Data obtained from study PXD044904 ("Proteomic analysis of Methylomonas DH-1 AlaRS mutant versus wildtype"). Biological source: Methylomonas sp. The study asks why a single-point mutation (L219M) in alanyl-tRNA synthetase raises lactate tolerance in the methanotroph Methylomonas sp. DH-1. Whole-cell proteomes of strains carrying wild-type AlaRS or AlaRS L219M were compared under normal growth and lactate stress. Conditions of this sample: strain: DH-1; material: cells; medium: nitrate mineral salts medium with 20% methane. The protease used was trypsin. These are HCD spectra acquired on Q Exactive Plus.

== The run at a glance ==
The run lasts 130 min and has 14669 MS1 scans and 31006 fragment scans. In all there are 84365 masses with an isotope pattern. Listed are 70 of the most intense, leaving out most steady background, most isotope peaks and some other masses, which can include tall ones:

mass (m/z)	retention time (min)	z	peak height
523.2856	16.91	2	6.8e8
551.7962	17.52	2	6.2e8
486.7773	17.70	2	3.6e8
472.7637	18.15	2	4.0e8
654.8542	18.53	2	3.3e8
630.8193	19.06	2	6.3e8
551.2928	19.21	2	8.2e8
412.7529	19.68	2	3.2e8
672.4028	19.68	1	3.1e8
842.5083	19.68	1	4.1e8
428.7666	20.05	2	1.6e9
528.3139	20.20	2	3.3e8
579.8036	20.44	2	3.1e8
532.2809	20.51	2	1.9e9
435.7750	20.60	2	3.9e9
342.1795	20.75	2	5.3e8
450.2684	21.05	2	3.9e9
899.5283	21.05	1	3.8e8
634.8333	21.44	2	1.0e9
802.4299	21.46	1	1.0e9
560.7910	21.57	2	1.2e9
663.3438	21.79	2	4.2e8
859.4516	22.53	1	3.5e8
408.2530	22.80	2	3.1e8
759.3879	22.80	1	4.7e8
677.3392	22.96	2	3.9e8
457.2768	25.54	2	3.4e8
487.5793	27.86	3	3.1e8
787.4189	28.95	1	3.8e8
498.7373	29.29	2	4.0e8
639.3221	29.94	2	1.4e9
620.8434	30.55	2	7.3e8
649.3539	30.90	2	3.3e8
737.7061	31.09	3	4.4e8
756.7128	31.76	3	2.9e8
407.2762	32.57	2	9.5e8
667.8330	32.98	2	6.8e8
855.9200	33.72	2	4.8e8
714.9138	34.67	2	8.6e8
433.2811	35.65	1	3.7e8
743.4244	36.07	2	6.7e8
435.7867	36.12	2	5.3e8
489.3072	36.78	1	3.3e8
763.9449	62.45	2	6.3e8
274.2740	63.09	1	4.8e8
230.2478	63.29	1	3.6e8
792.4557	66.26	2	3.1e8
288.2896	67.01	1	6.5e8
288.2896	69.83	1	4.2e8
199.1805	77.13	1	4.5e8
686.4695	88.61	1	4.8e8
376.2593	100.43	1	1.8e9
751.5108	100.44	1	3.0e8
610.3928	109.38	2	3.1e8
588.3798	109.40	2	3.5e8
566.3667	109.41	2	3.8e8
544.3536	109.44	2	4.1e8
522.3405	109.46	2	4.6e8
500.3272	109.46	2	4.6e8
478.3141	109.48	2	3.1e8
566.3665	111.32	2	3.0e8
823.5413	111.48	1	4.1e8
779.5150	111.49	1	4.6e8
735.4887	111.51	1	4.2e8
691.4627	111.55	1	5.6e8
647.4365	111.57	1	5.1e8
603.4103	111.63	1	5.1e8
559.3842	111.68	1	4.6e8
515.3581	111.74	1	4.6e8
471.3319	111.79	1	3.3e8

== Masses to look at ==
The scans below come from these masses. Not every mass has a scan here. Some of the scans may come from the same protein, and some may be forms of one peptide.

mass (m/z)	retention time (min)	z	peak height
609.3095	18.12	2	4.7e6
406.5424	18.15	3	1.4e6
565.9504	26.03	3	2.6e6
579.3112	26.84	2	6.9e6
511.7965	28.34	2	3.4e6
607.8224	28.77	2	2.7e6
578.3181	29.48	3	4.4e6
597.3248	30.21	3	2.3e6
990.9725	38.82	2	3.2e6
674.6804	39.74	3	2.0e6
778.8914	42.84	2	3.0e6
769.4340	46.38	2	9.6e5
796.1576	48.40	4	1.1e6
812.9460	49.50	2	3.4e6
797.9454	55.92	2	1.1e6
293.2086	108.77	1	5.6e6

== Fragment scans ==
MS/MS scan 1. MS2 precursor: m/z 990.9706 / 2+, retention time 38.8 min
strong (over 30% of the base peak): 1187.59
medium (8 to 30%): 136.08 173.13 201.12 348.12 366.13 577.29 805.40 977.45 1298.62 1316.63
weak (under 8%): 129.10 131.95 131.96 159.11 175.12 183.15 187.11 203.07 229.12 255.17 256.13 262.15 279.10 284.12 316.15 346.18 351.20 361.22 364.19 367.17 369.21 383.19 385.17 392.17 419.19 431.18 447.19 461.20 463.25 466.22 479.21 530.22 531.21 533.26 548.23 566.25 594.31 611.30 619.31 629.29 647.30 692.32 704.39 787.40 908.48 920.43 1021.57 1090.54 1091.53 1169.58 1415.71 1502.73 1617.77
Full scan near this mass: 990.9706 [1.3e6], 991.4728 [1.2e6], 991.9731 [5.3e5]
Fragment ions:
175.12: y1
262.15: y2
361.22: y3
577.29: y5
692.32: y6
805.40: y7
920.43: y8
977.45: y9
1090.54: y10
1187.59: y11
1316.63: y12
1415.71: y13
1502.73: y14
1617.77: y15
201.12: b2
364.19: b3
479.21: b4
566.25: b5
787.40: y7-H2O
1169.58: y11-H2O
1298.62: y12-H2O
346.18: b3-H2O
461.20: b4-H2O
548.23: b5-H2O
647.30: b6-H2O
173.13: a2
159.11: int SV-CO
187.11: int SV
203.07: int DS
229.12: int VE
279.10: int YD
316.15: int SVE
348.12: int YDS-H2O
366.13: int YDS
383.19: int PLGD
431.18: int DSVE
611.30: int PLGDID
136.08: Imm-Y
Match: SLYDSVEPLGDIDSEVSR, very strong, 99%
From: IMP dehydrogenase (A1356_02605, A0A291ILN7, Methylomonas koyamae)

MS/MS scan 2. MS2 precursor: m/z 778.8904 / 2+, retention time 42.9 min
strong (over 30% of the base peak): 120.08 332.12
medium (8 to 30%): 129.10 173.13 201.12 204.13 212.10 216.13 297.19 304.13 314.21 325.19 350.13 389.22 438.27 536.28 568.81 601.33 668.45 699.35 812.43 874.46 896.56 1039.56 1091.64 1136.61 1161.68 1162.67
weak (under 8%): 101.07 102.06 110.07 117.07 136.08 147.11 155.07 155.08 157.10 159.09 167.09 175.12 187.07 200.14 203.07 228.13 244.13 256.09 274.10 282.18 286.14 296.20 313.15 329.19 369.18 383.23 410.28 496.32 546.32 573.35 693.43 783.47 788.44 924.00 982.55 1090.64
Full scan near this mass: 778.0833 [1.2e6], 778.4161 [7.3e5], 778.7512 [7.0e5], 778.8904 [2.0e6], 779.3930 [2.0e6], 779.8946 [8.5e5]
Fragment ions:
147.11: y1
204.13: y2
389.22: y4
536.28: y5
699.35: y6
812.43: y7
982.55: y9
1039.56: y10
1136.61: y11
568.81: y11^2+
203.07: b2
350.13: b3
129.10: y1-H2O
332.12: b3-H2O
155.08: int PG
212.10: int PGG
228.13: int GGL
325.19: int PGGL
438.27: int PGGLL
601.33: int PGGLLY
101.07: Imm-Q
120.08: Imm-F
136.08: Imm-Y
Match: DSFAPGGLLYFGQGK, very strong, 99%
From: IMP dehydrogenase (A1356_02605, A0A291ILN7, Methylomonas koyamae)

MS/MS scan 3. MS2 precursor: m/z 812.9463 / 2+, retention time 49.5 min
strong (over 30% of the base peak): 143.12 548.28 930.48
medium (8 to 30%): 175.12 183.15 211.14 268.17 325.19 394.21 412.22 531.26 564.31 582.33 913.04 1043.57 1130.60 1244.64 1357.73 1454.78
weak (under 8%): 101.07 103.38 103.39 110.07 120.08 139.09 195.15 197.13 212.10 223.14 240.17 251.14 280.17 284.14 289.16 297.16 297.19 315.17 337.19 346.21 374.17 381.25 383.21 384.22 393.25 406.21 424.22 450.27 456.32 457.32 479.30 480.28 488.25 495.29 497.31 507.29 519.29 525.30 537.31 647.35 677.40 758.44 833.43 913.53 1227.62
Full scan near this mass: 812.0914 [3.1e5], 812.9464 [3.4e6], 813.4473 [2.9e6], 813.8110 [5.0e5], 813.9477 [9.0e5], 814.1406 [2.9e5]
Fragment ions:
175.12: y1
548.28: y4
647.35: y5
833.43: y6
930.48: y7
1043.57: y8
1130.60: y9
1244.64: y10
1357.73: y11
1454.78: y12
268.17: b2
381.25: b3
495.29: b4
582.33: b5
531.26: y4-NH3
1227.62: y10-NH3
564.31: b5-H2O
677.40: b6-H2O
143.12: a1
240.17: a2
183.15: int PL-CO
197.13: int VP
211.14: int PL
284.14: int PW
297.16: int LNS-H2O
315.17: int LNS
325.19: int PLN
374.17: int PFE
383.21: int PWV
412.22: int PLNS
525.30: int PLNSL
120.08: Imm-F
Match: (cam)-LPLNSLPWVPFER, strong, 85%; else anything else, very weak, 15%
From: IMP dehydrogenase (A1356_02605, A0A291ILN7, Methylomonas koyamae)

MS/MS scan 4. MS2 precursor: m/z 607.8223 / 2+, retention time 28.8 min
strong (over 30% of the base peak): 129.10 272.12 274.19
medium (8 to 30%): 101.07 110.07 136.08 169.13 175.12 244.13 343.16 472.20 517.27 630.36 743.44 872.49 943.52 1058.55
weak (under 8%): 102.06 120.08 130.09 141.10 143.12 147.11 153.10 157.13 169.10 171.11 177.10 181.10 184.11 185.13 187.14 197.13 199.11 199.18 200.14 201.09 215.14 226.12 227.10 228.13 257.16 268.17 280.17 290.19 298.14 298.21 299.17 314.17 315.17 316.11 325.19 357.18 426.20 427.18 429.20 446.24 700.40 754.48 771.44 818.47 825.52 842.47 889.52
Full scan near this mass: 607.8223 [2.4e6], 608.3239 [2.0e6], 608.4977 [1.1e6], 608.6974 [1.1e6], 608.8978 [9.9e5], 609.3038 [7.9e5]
Fragment ions:
175.12: y1
274.19: y2
446.24: y4
517.27: y5
630.36: y6
743.44: y7
872.49: y8
943.52: y9
1058.55: y10
272.12: b2
343.16: b3
472.20: b4
257.16: y2-NH3
129.10: a1
244.13: a2
315.17: a3
157.13: int LA-CO
185.13: int LA
201.09: int AE
298.21: int LLA
314.17: int AEL
316.11: int DAE
357.18: int LAGD
102.06: Imm-E
Match: (cam)-VDAELLAGDVR, strong, 85%; else anything else, very weak, 15%
From: IMP dehydrogenase (A1356_02605, A0A291ILN7, Methylomonas koyamae)

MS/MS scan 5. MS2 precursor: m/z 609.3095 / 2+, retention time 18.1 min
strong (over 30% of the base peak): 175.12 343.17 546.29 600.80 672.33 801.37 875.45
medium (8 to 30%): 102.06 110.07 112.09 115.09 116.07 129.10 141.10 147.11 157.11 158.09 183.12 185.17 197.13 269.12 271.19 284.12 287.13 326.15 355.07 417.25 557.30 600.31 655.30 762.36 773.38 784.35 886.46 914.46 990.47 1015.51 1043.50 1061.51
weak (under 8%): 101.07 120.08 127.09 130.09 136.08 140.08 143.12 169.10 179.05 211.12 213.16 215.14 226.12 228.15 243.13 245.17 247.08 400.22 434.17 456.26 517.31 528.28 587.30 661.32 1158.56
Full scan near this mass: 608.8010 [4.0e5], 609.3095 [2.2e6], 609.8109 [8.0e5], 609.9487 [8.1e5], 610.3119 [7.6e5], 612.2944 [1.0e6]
Fragment ions:
175.12: y1
417.25: y3
546.29: y4
661.32: y5
762.36: y6
875.45: y7
990.47: y8
1061.51: y9
228.15: b2
343.17: b3
456.26: b4
557.30: b5
672.33: b6
801.37: b7
914.46: b8
1043.50: b9
157.11: y1-H2O
158.09: y1-NH3
287.13: y2-NH3
400.22: y3-NH3
528.28: y4-H2O
211.12: b2-NH3
326.15: b3-NH3
655.30: b6-NH3
784.35: b7-NH3
773.38: a7
886.46: a8
1015.51: a9
600.31: precursor-H2O^2+
600.80: precursor-NH3^2+
197.13: int LT-H2O
215.14: int LT
243.13: int EL
102.06: Imm-E
112.09: Imm-R-NH3
Match: RADLTDELER, very strong, 99%
From: IMP dehydrogenase (A1356_02605, A0A291ILN7, Methylomonas koyamae)

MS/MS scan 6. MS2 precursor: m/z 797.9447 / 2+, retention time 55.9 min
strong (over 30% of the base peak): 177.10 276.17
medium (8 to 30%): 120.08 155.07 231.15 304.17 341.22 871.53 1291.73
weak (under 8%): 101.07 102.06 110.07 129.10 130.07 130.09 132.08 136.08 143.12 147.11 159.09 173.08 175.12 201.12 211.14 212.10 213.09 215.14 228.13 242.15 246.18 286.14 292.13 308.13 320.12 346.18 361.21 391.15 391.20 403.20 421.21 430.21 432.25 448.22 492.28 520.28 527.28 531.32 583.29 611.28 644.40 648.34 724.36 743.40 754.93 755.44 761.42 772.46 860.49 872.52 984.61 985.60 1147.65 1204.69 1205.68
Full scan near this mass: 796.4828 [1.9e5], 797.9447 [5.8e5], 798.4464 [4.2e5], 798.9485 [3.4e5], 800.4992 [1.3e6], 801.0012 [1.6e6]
Fragment ions:
147.11: y1
246.18: y2
361.21: y3
432.25: y4
531.32: y5
644.40: y6
772.46: y7
871.53: y8
984.61: y9
1204.69: y11
1291.73: y12
304.17: b2
391.20: b3
448.22: b4
611.28: b5
724.36: b6
129.10: y1-H2O
130.09: y1-NH3
755.44: y7-NH3
430.21: b4-H2O
177.10: a1
276.17: a2
583.29: a5
228.13: int VQ
242.15: int QL
286.14: int VAD
308.13: int SGY
341.22: int LVQ
421.21: int SGYL
101.07: Imm-Q
120.08: Imm-F
136.08: Imm-Y
Match: (cam)-FVSGYLVQLVADVK, moderate, 75%; else anything else, very weak, 25%
From: IMP dehydrogenase (A1356_02605, A0A291ILN7, Methylomonas koyamae), if the peptide is right

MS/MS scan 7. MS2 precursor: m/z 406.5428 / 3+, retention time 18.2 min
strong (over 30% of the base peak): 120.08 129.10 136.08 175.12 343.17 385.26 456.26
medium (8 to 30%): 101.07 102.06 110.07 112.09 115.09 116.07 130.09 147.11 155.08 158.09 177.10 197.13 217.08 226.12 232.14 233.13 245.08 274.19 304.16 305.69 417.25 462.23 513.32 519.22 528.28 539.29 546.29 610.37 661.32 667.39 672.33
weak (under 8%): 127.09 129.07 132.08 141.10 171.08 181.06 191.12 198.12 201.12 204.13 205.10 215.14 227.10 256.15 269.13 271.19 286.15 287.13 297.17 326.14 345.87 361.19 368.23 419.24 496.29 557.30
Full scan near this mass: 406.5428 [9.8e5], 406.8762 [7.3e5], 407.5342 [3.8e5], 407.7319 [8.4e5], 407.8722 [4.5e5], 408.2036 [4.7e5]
Same neutral mass as scan 5, at another charge and at about the same time. The peaks in common include that scan's b3, b4, b5, b6, y1, y3, y4 and y5.
Fragment ions:
175.12: y1
304.16: y2
417.25: y3
546.29: y4
661.32: y5
343.17: b3
456.26: b4
557.30: b5
672.33: b6
158.09: y1-NH3
286.15: y2-H2O
287.13: y2-NH3
528.28: y4-H2O
326.14: b3-NH3
539.29: b5-H2O
102.06: Imm-E
112.09: Imm-R-NH3
Match: RADLTDELER, very strong, 99%
From: IMP dehydrogenase (A1356_02605, A0A291ILN7, Methylomonas koyamae)

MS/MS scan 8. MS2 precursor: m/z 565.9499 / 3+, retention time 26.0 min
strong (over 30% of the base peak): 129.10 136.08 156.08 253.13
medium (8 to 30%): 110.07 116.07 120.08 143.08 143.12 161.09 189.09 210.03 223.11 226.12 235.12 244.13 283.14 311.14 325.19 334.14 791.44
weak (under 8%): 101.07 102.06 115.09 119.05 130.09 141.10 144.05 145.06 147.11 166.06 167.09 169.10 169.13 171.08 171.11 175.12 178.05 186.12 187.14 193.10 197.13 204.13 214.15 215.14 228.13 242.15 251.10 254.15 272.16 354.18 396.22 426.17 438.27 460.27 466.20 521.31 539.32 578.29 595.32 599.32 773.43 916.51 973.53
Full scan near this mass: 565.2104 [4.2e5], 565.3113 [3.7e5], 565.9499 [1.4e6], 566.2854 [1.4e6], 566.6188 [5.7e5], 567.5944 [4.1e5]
Fragment ions:
156.08: y1
253.13: y2
354.18: y3
595.32: y5
791.44: y7
396.22: y7^2+
460.27: y8^2+
599.32: y10^2+
189.09: b2
235.12: y2-H2O
578.29: y5-NH3
773.43: y7-H2O
171.08: b2-H2O
334.14: b3-H2O
161.09: a2
169.13: int PV-CO
187.14: int LT-CO
197.13: int PV
214.15: int QL-CO
215.14: int LT
223.11: int SY-CO
228.13: int VQ
242.15: int QL
244.13: int DK
251.10: int SY
283.14: int YF-CO
311.14: int YF
325.19: int PVQ
426.17: int FYD
438.27: int PVQL
539.32: int PVQLT
101.07: Imm-Q
110.07: Imm-H
120.08: Imm-F
136.08: Imm-Y
Match: TSYFYDKPVQLTPH, very strong, 99%
From: IMP dehydrogenase (A1356_02605, A0A291ILN7, Methylomonas koyamae)

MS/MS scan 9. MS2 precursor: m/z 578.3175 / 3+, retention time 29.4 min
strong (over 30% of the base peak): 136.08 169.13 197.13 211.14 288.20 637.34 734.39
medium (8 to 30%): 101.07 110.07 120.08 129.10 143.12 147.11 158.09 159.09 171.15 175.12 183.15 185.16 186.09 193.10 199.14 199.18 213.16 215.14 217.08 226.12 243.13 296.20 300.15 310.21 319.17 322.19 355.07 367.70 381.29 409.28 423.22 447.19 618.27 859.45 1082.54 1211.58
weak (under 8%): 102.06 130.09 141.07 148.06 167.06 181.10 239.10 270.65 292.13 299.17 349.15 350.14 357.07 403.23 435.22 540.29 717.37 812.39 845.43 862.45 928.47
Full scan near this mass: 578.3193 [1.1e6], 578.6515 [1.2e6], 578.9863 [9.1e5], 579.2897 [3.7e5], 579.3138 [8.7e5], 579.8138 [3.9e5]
Fragment ions:
175.12: y1
288.20: y2
403.23: y3
540.29: y4
270.65: y4^2+
637.34: y5
319.17: y5^2+
734.39: y6
367.70: y6^2+
862.45: y7
1082.54: y9
1211.58: y10
211.14: b2
310.21: b3
409.28: b4
158.09: y1-NH3
717.37: y6-NH3
845.43: y7-NH3
423.22: y7-NH3^2+
183.15: a2
381.29: a4
169.13: int PV-CO
171.15: int VV-CO
185.16: int VI-CO
197.13: int PV
199.14: int VV
213.16: int VI
215.14: int IE-CO
226.12: int QP
243.13: int IE
292.13: int YQ
296.20: int PVV
300.15: int IEG
349.15: int GYQ
101.07: Imm-Q
102.06: Imm-E
110.07: Imm-H
136.08: Imm-Y
Match: LPVVIEGYQPPHDLR, very strong, 99%
From: IMP dehydrogenase (A1356_02605, A0A291ILN7, Methylomonas koyamae)

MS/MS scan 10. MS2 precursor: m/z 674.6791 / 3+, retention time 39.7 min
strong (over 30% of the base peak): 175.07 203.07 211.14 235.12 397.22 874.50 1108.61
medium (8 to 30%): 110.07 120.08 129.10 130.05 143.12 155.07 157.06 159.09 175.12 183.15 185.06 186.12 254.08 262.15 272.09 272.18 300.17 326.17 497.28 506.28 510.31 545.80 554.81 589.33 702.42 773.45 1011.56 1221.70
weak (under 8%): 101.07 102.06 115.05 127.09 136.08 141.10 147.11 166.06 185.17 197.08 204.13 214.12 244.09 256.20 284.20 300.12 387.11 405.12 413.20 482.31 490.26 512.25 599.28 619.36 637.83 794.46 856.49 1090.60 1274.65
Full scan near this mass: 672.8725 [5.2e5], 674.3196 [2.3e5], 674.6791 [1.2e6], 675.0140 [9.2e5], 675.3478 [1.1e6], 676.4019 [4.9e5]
Fragment ions:
175.12: y1
262.15: y2
490.26: y4
589.33: y5
702.42: y6
773.45: y7
874.50: y8
1011.56: y9
506.28: y9^2+
1108.61: y10
554.81: y10^2+
1221.70: y11
203.07: b2
405.12: b4
856.49: y8-H2O
497.28: y9-H2O^2+
1090.60: y10-H2O
545.80: y10-H2O^2+
185.06: b2-H2O
272.09: b3-H2O
387.11: b4-H2O
175.07: a2
183.15: int PL-CO
211.14: int PL
235.12: int PH
272.18: int LW-CO
284.20: int ALV
300.12: int SDP
300.17: int LW
326.17: int DPL
397.22: int PLW
413.20: int SDPL
510.31: int PLWI
512.25: int DPLW
619.36: int PHTALV
102.06: Imm-E
110.07: Imm-H
159.09: Imm-W
Match: DSSDPLWIPHTALVVESR, very strong, 99%
From: IMP dehydrogenase (A1356_02605, A0A291ILN7, Methylomonas koyamae)

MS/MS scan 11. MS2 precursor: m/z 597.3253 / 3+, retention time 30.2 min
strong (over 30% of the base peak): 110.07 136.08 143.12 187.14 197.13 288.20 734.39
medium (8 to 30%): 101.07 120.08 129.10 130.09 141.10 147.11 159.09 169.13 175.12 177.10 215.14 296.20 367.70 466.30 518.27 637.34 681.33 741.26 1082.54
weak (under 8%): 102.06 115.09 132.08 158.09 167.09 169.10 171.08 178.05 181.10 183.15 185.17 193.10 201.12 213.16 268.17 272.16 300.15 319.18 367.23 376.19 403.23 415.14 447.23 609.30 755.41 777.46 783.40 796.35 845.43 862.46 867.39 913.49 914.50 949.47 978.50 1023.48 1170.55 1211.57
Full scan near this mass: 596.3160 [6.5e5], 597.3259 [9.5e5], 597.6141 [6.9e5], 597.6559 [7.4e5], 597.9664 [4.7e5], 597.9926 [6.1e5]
Relative to scan 9, the neutral mass is about 57.02 Da heavier. Shared peaks include that scan's y3, y5, y5^2+, y6, y6^2+, y7, y9 and y10. Moved by the same mass: that scan's b2 to 268.17, b3 to 367.23, b4 to 466.30.
Fragment ions:
175.12: y1
288.20: y2
403.23: y3
637.34: y5
319.18: y5^2+
734.39: y6
367.70: y6^2+
862.46: y7
1082.54: y9
1211.57: y10
268.17: b2
367.23: b3
466.30: b4
158.09: y1-NH3
845.43: y7-NH3
143.12: a1
169.13: int PV-CO
185.17: int VI-CO
197.13: int PV
213.16: int VI
296.20: int PVV
300.15: int IEG
101.07: Imm-Q
102.06: Imm-E
110.07: Imm-H
136.08: Imm-Y
Match: (cam)-LPVVIEGYQPPHDLR, moderate, 70%; else anything else, very weak, 30%
From: IMP dehydrogenase (A1356_02605, A0A291ILN7, Methylomonas koyamae), if the peptide is right

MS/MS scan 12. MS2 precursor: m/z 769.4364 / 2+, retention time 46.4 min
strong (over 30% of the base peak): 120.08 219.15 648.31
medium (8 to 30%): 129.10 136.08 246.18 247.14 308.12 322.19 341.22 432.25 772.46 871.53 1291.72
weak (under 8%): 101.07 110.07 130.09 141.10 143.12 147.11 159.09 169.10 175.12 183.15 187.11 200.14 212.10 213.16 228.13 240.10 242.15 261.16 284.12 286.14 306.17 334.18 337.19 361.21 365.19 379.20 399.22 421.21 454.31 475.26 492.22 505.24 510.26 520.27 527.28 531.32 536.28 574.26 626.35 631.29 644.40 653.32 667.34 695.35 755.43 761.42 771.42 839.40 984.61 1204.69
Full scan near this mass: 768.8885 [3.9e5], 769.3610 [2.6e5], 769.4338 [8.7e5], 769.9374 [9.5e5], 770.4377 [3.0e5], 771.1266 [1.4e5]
Fragment ions:
147.11: y1
246.18: y2
361.21: y3
432.25: y4
531.32: y5
644.40: y6
772.46: y7
871.53: y8
984.61: y9
1204.69: y11
1291.72: y12
247.14: b2
334.18: b3
667.34: b6
129.10: y1-H2O
130.09: y1-NH3
755.43: y7-NH3
219.15: a2
169.10: int VS-H2O
187.11: int VS
200.14: int VQ-CO
213.16: int LV
228.13: int VQ
242.15: int QL
286.14: int VAD
308.12: int SGY
341.22: int LVQ
399.22: int LVAD
421.21: int SGYL
454.31: int LVQL
101.07: Imm-Q
120.08: Imm-F
136.08: Imm-Y
Match: FVSGYLVQLVADVK, very strong, 99%
From: IMP dehydrogenase (A1356_02605, A0A291ILN7, Methylomonas koyamae)

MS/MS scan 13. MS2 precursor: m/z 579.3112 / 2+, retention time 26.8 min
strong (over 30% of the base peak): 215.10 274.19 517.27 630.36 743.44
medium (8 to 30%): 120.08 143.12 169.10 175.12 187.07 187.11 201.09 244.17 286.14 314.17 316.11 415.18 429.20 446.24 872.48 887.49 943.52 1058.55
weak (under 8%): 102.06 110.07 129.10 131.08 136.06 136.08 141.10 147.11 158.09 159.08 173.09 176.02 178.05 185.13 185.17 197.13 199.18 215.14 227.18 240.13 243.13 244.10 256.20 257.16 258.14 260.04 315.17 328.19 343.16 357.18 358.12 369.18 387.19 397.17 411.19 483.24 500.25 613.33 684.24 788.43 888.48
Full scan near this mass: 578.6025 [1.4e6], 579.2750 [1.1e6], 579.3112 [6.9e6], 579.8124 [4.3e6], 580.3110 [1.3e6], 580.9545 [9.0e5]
Against scan 4, the neutral mass is about 57.02 Da lighter. Shared peaks include that scan's y2, y4, y5, y6, y7, y8, y9 and y10. Shifted by that mass: scan 4's b2 to 215.10, b3 to 286.14, b4 to 415.18.
Fragment ions:
175.12: y1
274.19: y2
446.24: y4
517.27: y5
630.36: y6
743.44: y7
872.48: y8
943.52: y9
1058.55: y10
215.10: b2
286.14: b3
415.18: b4
158.09: y1-NH3
257.16: y2-NH3
613.33: y6-NH3
397.17: b4-H2O
187.11: a2
258.14: a3
387.19: a4
159.08: int DA-CO
173.09: int AE-CO
185.13: int LA
187.07: int DA
199.18: int LL-CO
201.09: int AE
215.14: int EL-CO
227.18: int LL
243.13: int EL
244.10: int AGD
314.17: int AEL
316.11: int DAE
343.16: int AGDV
357.18: int LAGD
429.20: int DAEL
102.06: Imm-E
Match: VDAELLAGDVR, very strong, 99%
From: IMP dehydrogenase (A1356_02605, A0A291ILN7, Methylomonas koyamae)

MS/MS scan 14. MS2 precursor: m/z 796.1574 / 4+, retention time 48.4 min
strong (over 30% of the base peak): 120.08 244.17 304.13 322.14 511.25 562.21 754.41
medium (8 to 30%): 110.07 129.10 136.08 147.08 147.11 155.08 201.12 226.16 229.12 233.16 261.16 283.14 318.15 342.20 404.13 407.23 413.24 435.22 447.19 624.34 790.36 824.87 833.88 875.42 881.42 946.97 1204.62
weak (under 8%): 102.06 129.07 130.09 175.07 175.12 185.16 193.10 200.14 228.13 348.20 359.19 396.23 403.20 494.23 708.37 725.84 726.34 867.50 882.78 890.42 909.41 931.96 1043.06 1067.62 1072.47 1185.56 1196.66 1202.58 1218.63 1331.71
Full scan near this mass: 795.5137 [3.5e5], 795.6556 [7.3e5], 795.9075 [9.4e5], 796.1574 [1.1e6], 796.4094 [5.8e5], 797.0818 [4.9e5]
Fragment ions:
147.11: y1
244.17: y2
359.19: y3
754.41: y7
1067.62: y10
1196.66: y11
1043.06: y18^2+
882.78: y23^3+
175.07: b2
322.14: b3
435.22: b4
129.10: y1-H2O
130.09: y1-NH3
226.16: y2-H2O
304.13: b3-H2O
147.08: a2
407.23: a4
155.08: int PG
200.14: int NL-CO
201.12: int SL
228.13: int NL
229.12: int LD
233.16: int FI-CO
261.16: int FI
283.14: int PAN
318.15: int PGY
396.23: int LPAN
447.19: int PGYE
511.25: int PANLD
562.21: int PGYED
102.06: Imm-E
110.07: Imm-H
120.08: Imm-F
136.08: Imm-Y
Match: SSFIVPGYEDPLHYLHQESLLPANLDPK via the M+2 peak, strong, 90%
From: IMP dehydrogenase (A1356_02605, A0A291ILN7, Methylomonas koyamae)

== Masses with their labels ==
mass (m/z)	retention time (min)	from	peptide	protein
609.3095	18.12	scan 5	RADLTDELER	IMP dehydrogenase (A0A291ILN7)
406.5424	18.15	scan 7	RADLTDELER	IMP dehydrogenase (A0A291ILN7)
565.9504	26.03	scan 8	TSYFYDKPVQLTPH	IMP dehydrogenase (A0A291ILN7)
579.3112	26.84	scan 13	VDAELLAGDVR	IMP dehydrogenase (A0A291ILN7)
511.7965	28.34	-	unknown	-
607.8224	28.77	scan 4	(cam)-VDAELLAGDVR	IMP dehydrogenase (A0A291ILN7)
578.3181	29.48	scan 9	LPVVIEGYQPPHDLR	IMP dehydrogenase (A0A291ILN7)
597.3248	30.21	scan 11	(cam)-LPVVIEGYQPPHDLR (uncertain)	IMP dehydrogenase (A0A291ILN7), if the peptide is right
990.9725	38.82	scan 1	SLYDSVEPLGDIDSEVSR	IMP dehydrogenase (A0A291ILN7)
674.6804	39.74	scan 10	DSSDPLWIPHTALVVESR	IMP dehydrogenase (A0A291ILN7)
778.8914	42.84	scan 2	DSFAPGGLLYFGQGK	IMP dehydrogenase (A0A291ILN7)
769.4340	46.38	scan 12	FVSGYLVQLVADVK	IMP dehydrogenase (A0A291ILN7)
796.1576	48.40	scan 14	SSFIVPGYEDPLHYLHQESLLPANLDPK via the M+2 peak	IMP dehydrogenase (A0A291ILN7)
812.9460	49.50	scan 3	(cam)-LPLNSLPWVPFER	IMP dehydrogenase (A0A291ILN7)
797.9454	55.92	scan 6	(cam)-FVSGYLVQLVADVK (uncertain)	IMP dehydrogenase (A0A291ILN7), if the peptide is right
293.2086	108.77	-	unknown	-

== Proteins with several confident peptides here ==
- Scans 1, 2, 3, 4, 5, 7, 8, 9, 10, 12, 13 and 14: 10 peptides of IMP dehydrogenase (A1356_02605, A0A291ILN7, Methylomonas koyamae). These scans cover residues 11-24, 200-213, 317-327, 369-383, 442-479, 534-546, 554-571, 593-610 and 643-657 of its 1103 residues. Scans 6 and 11 may belong here too.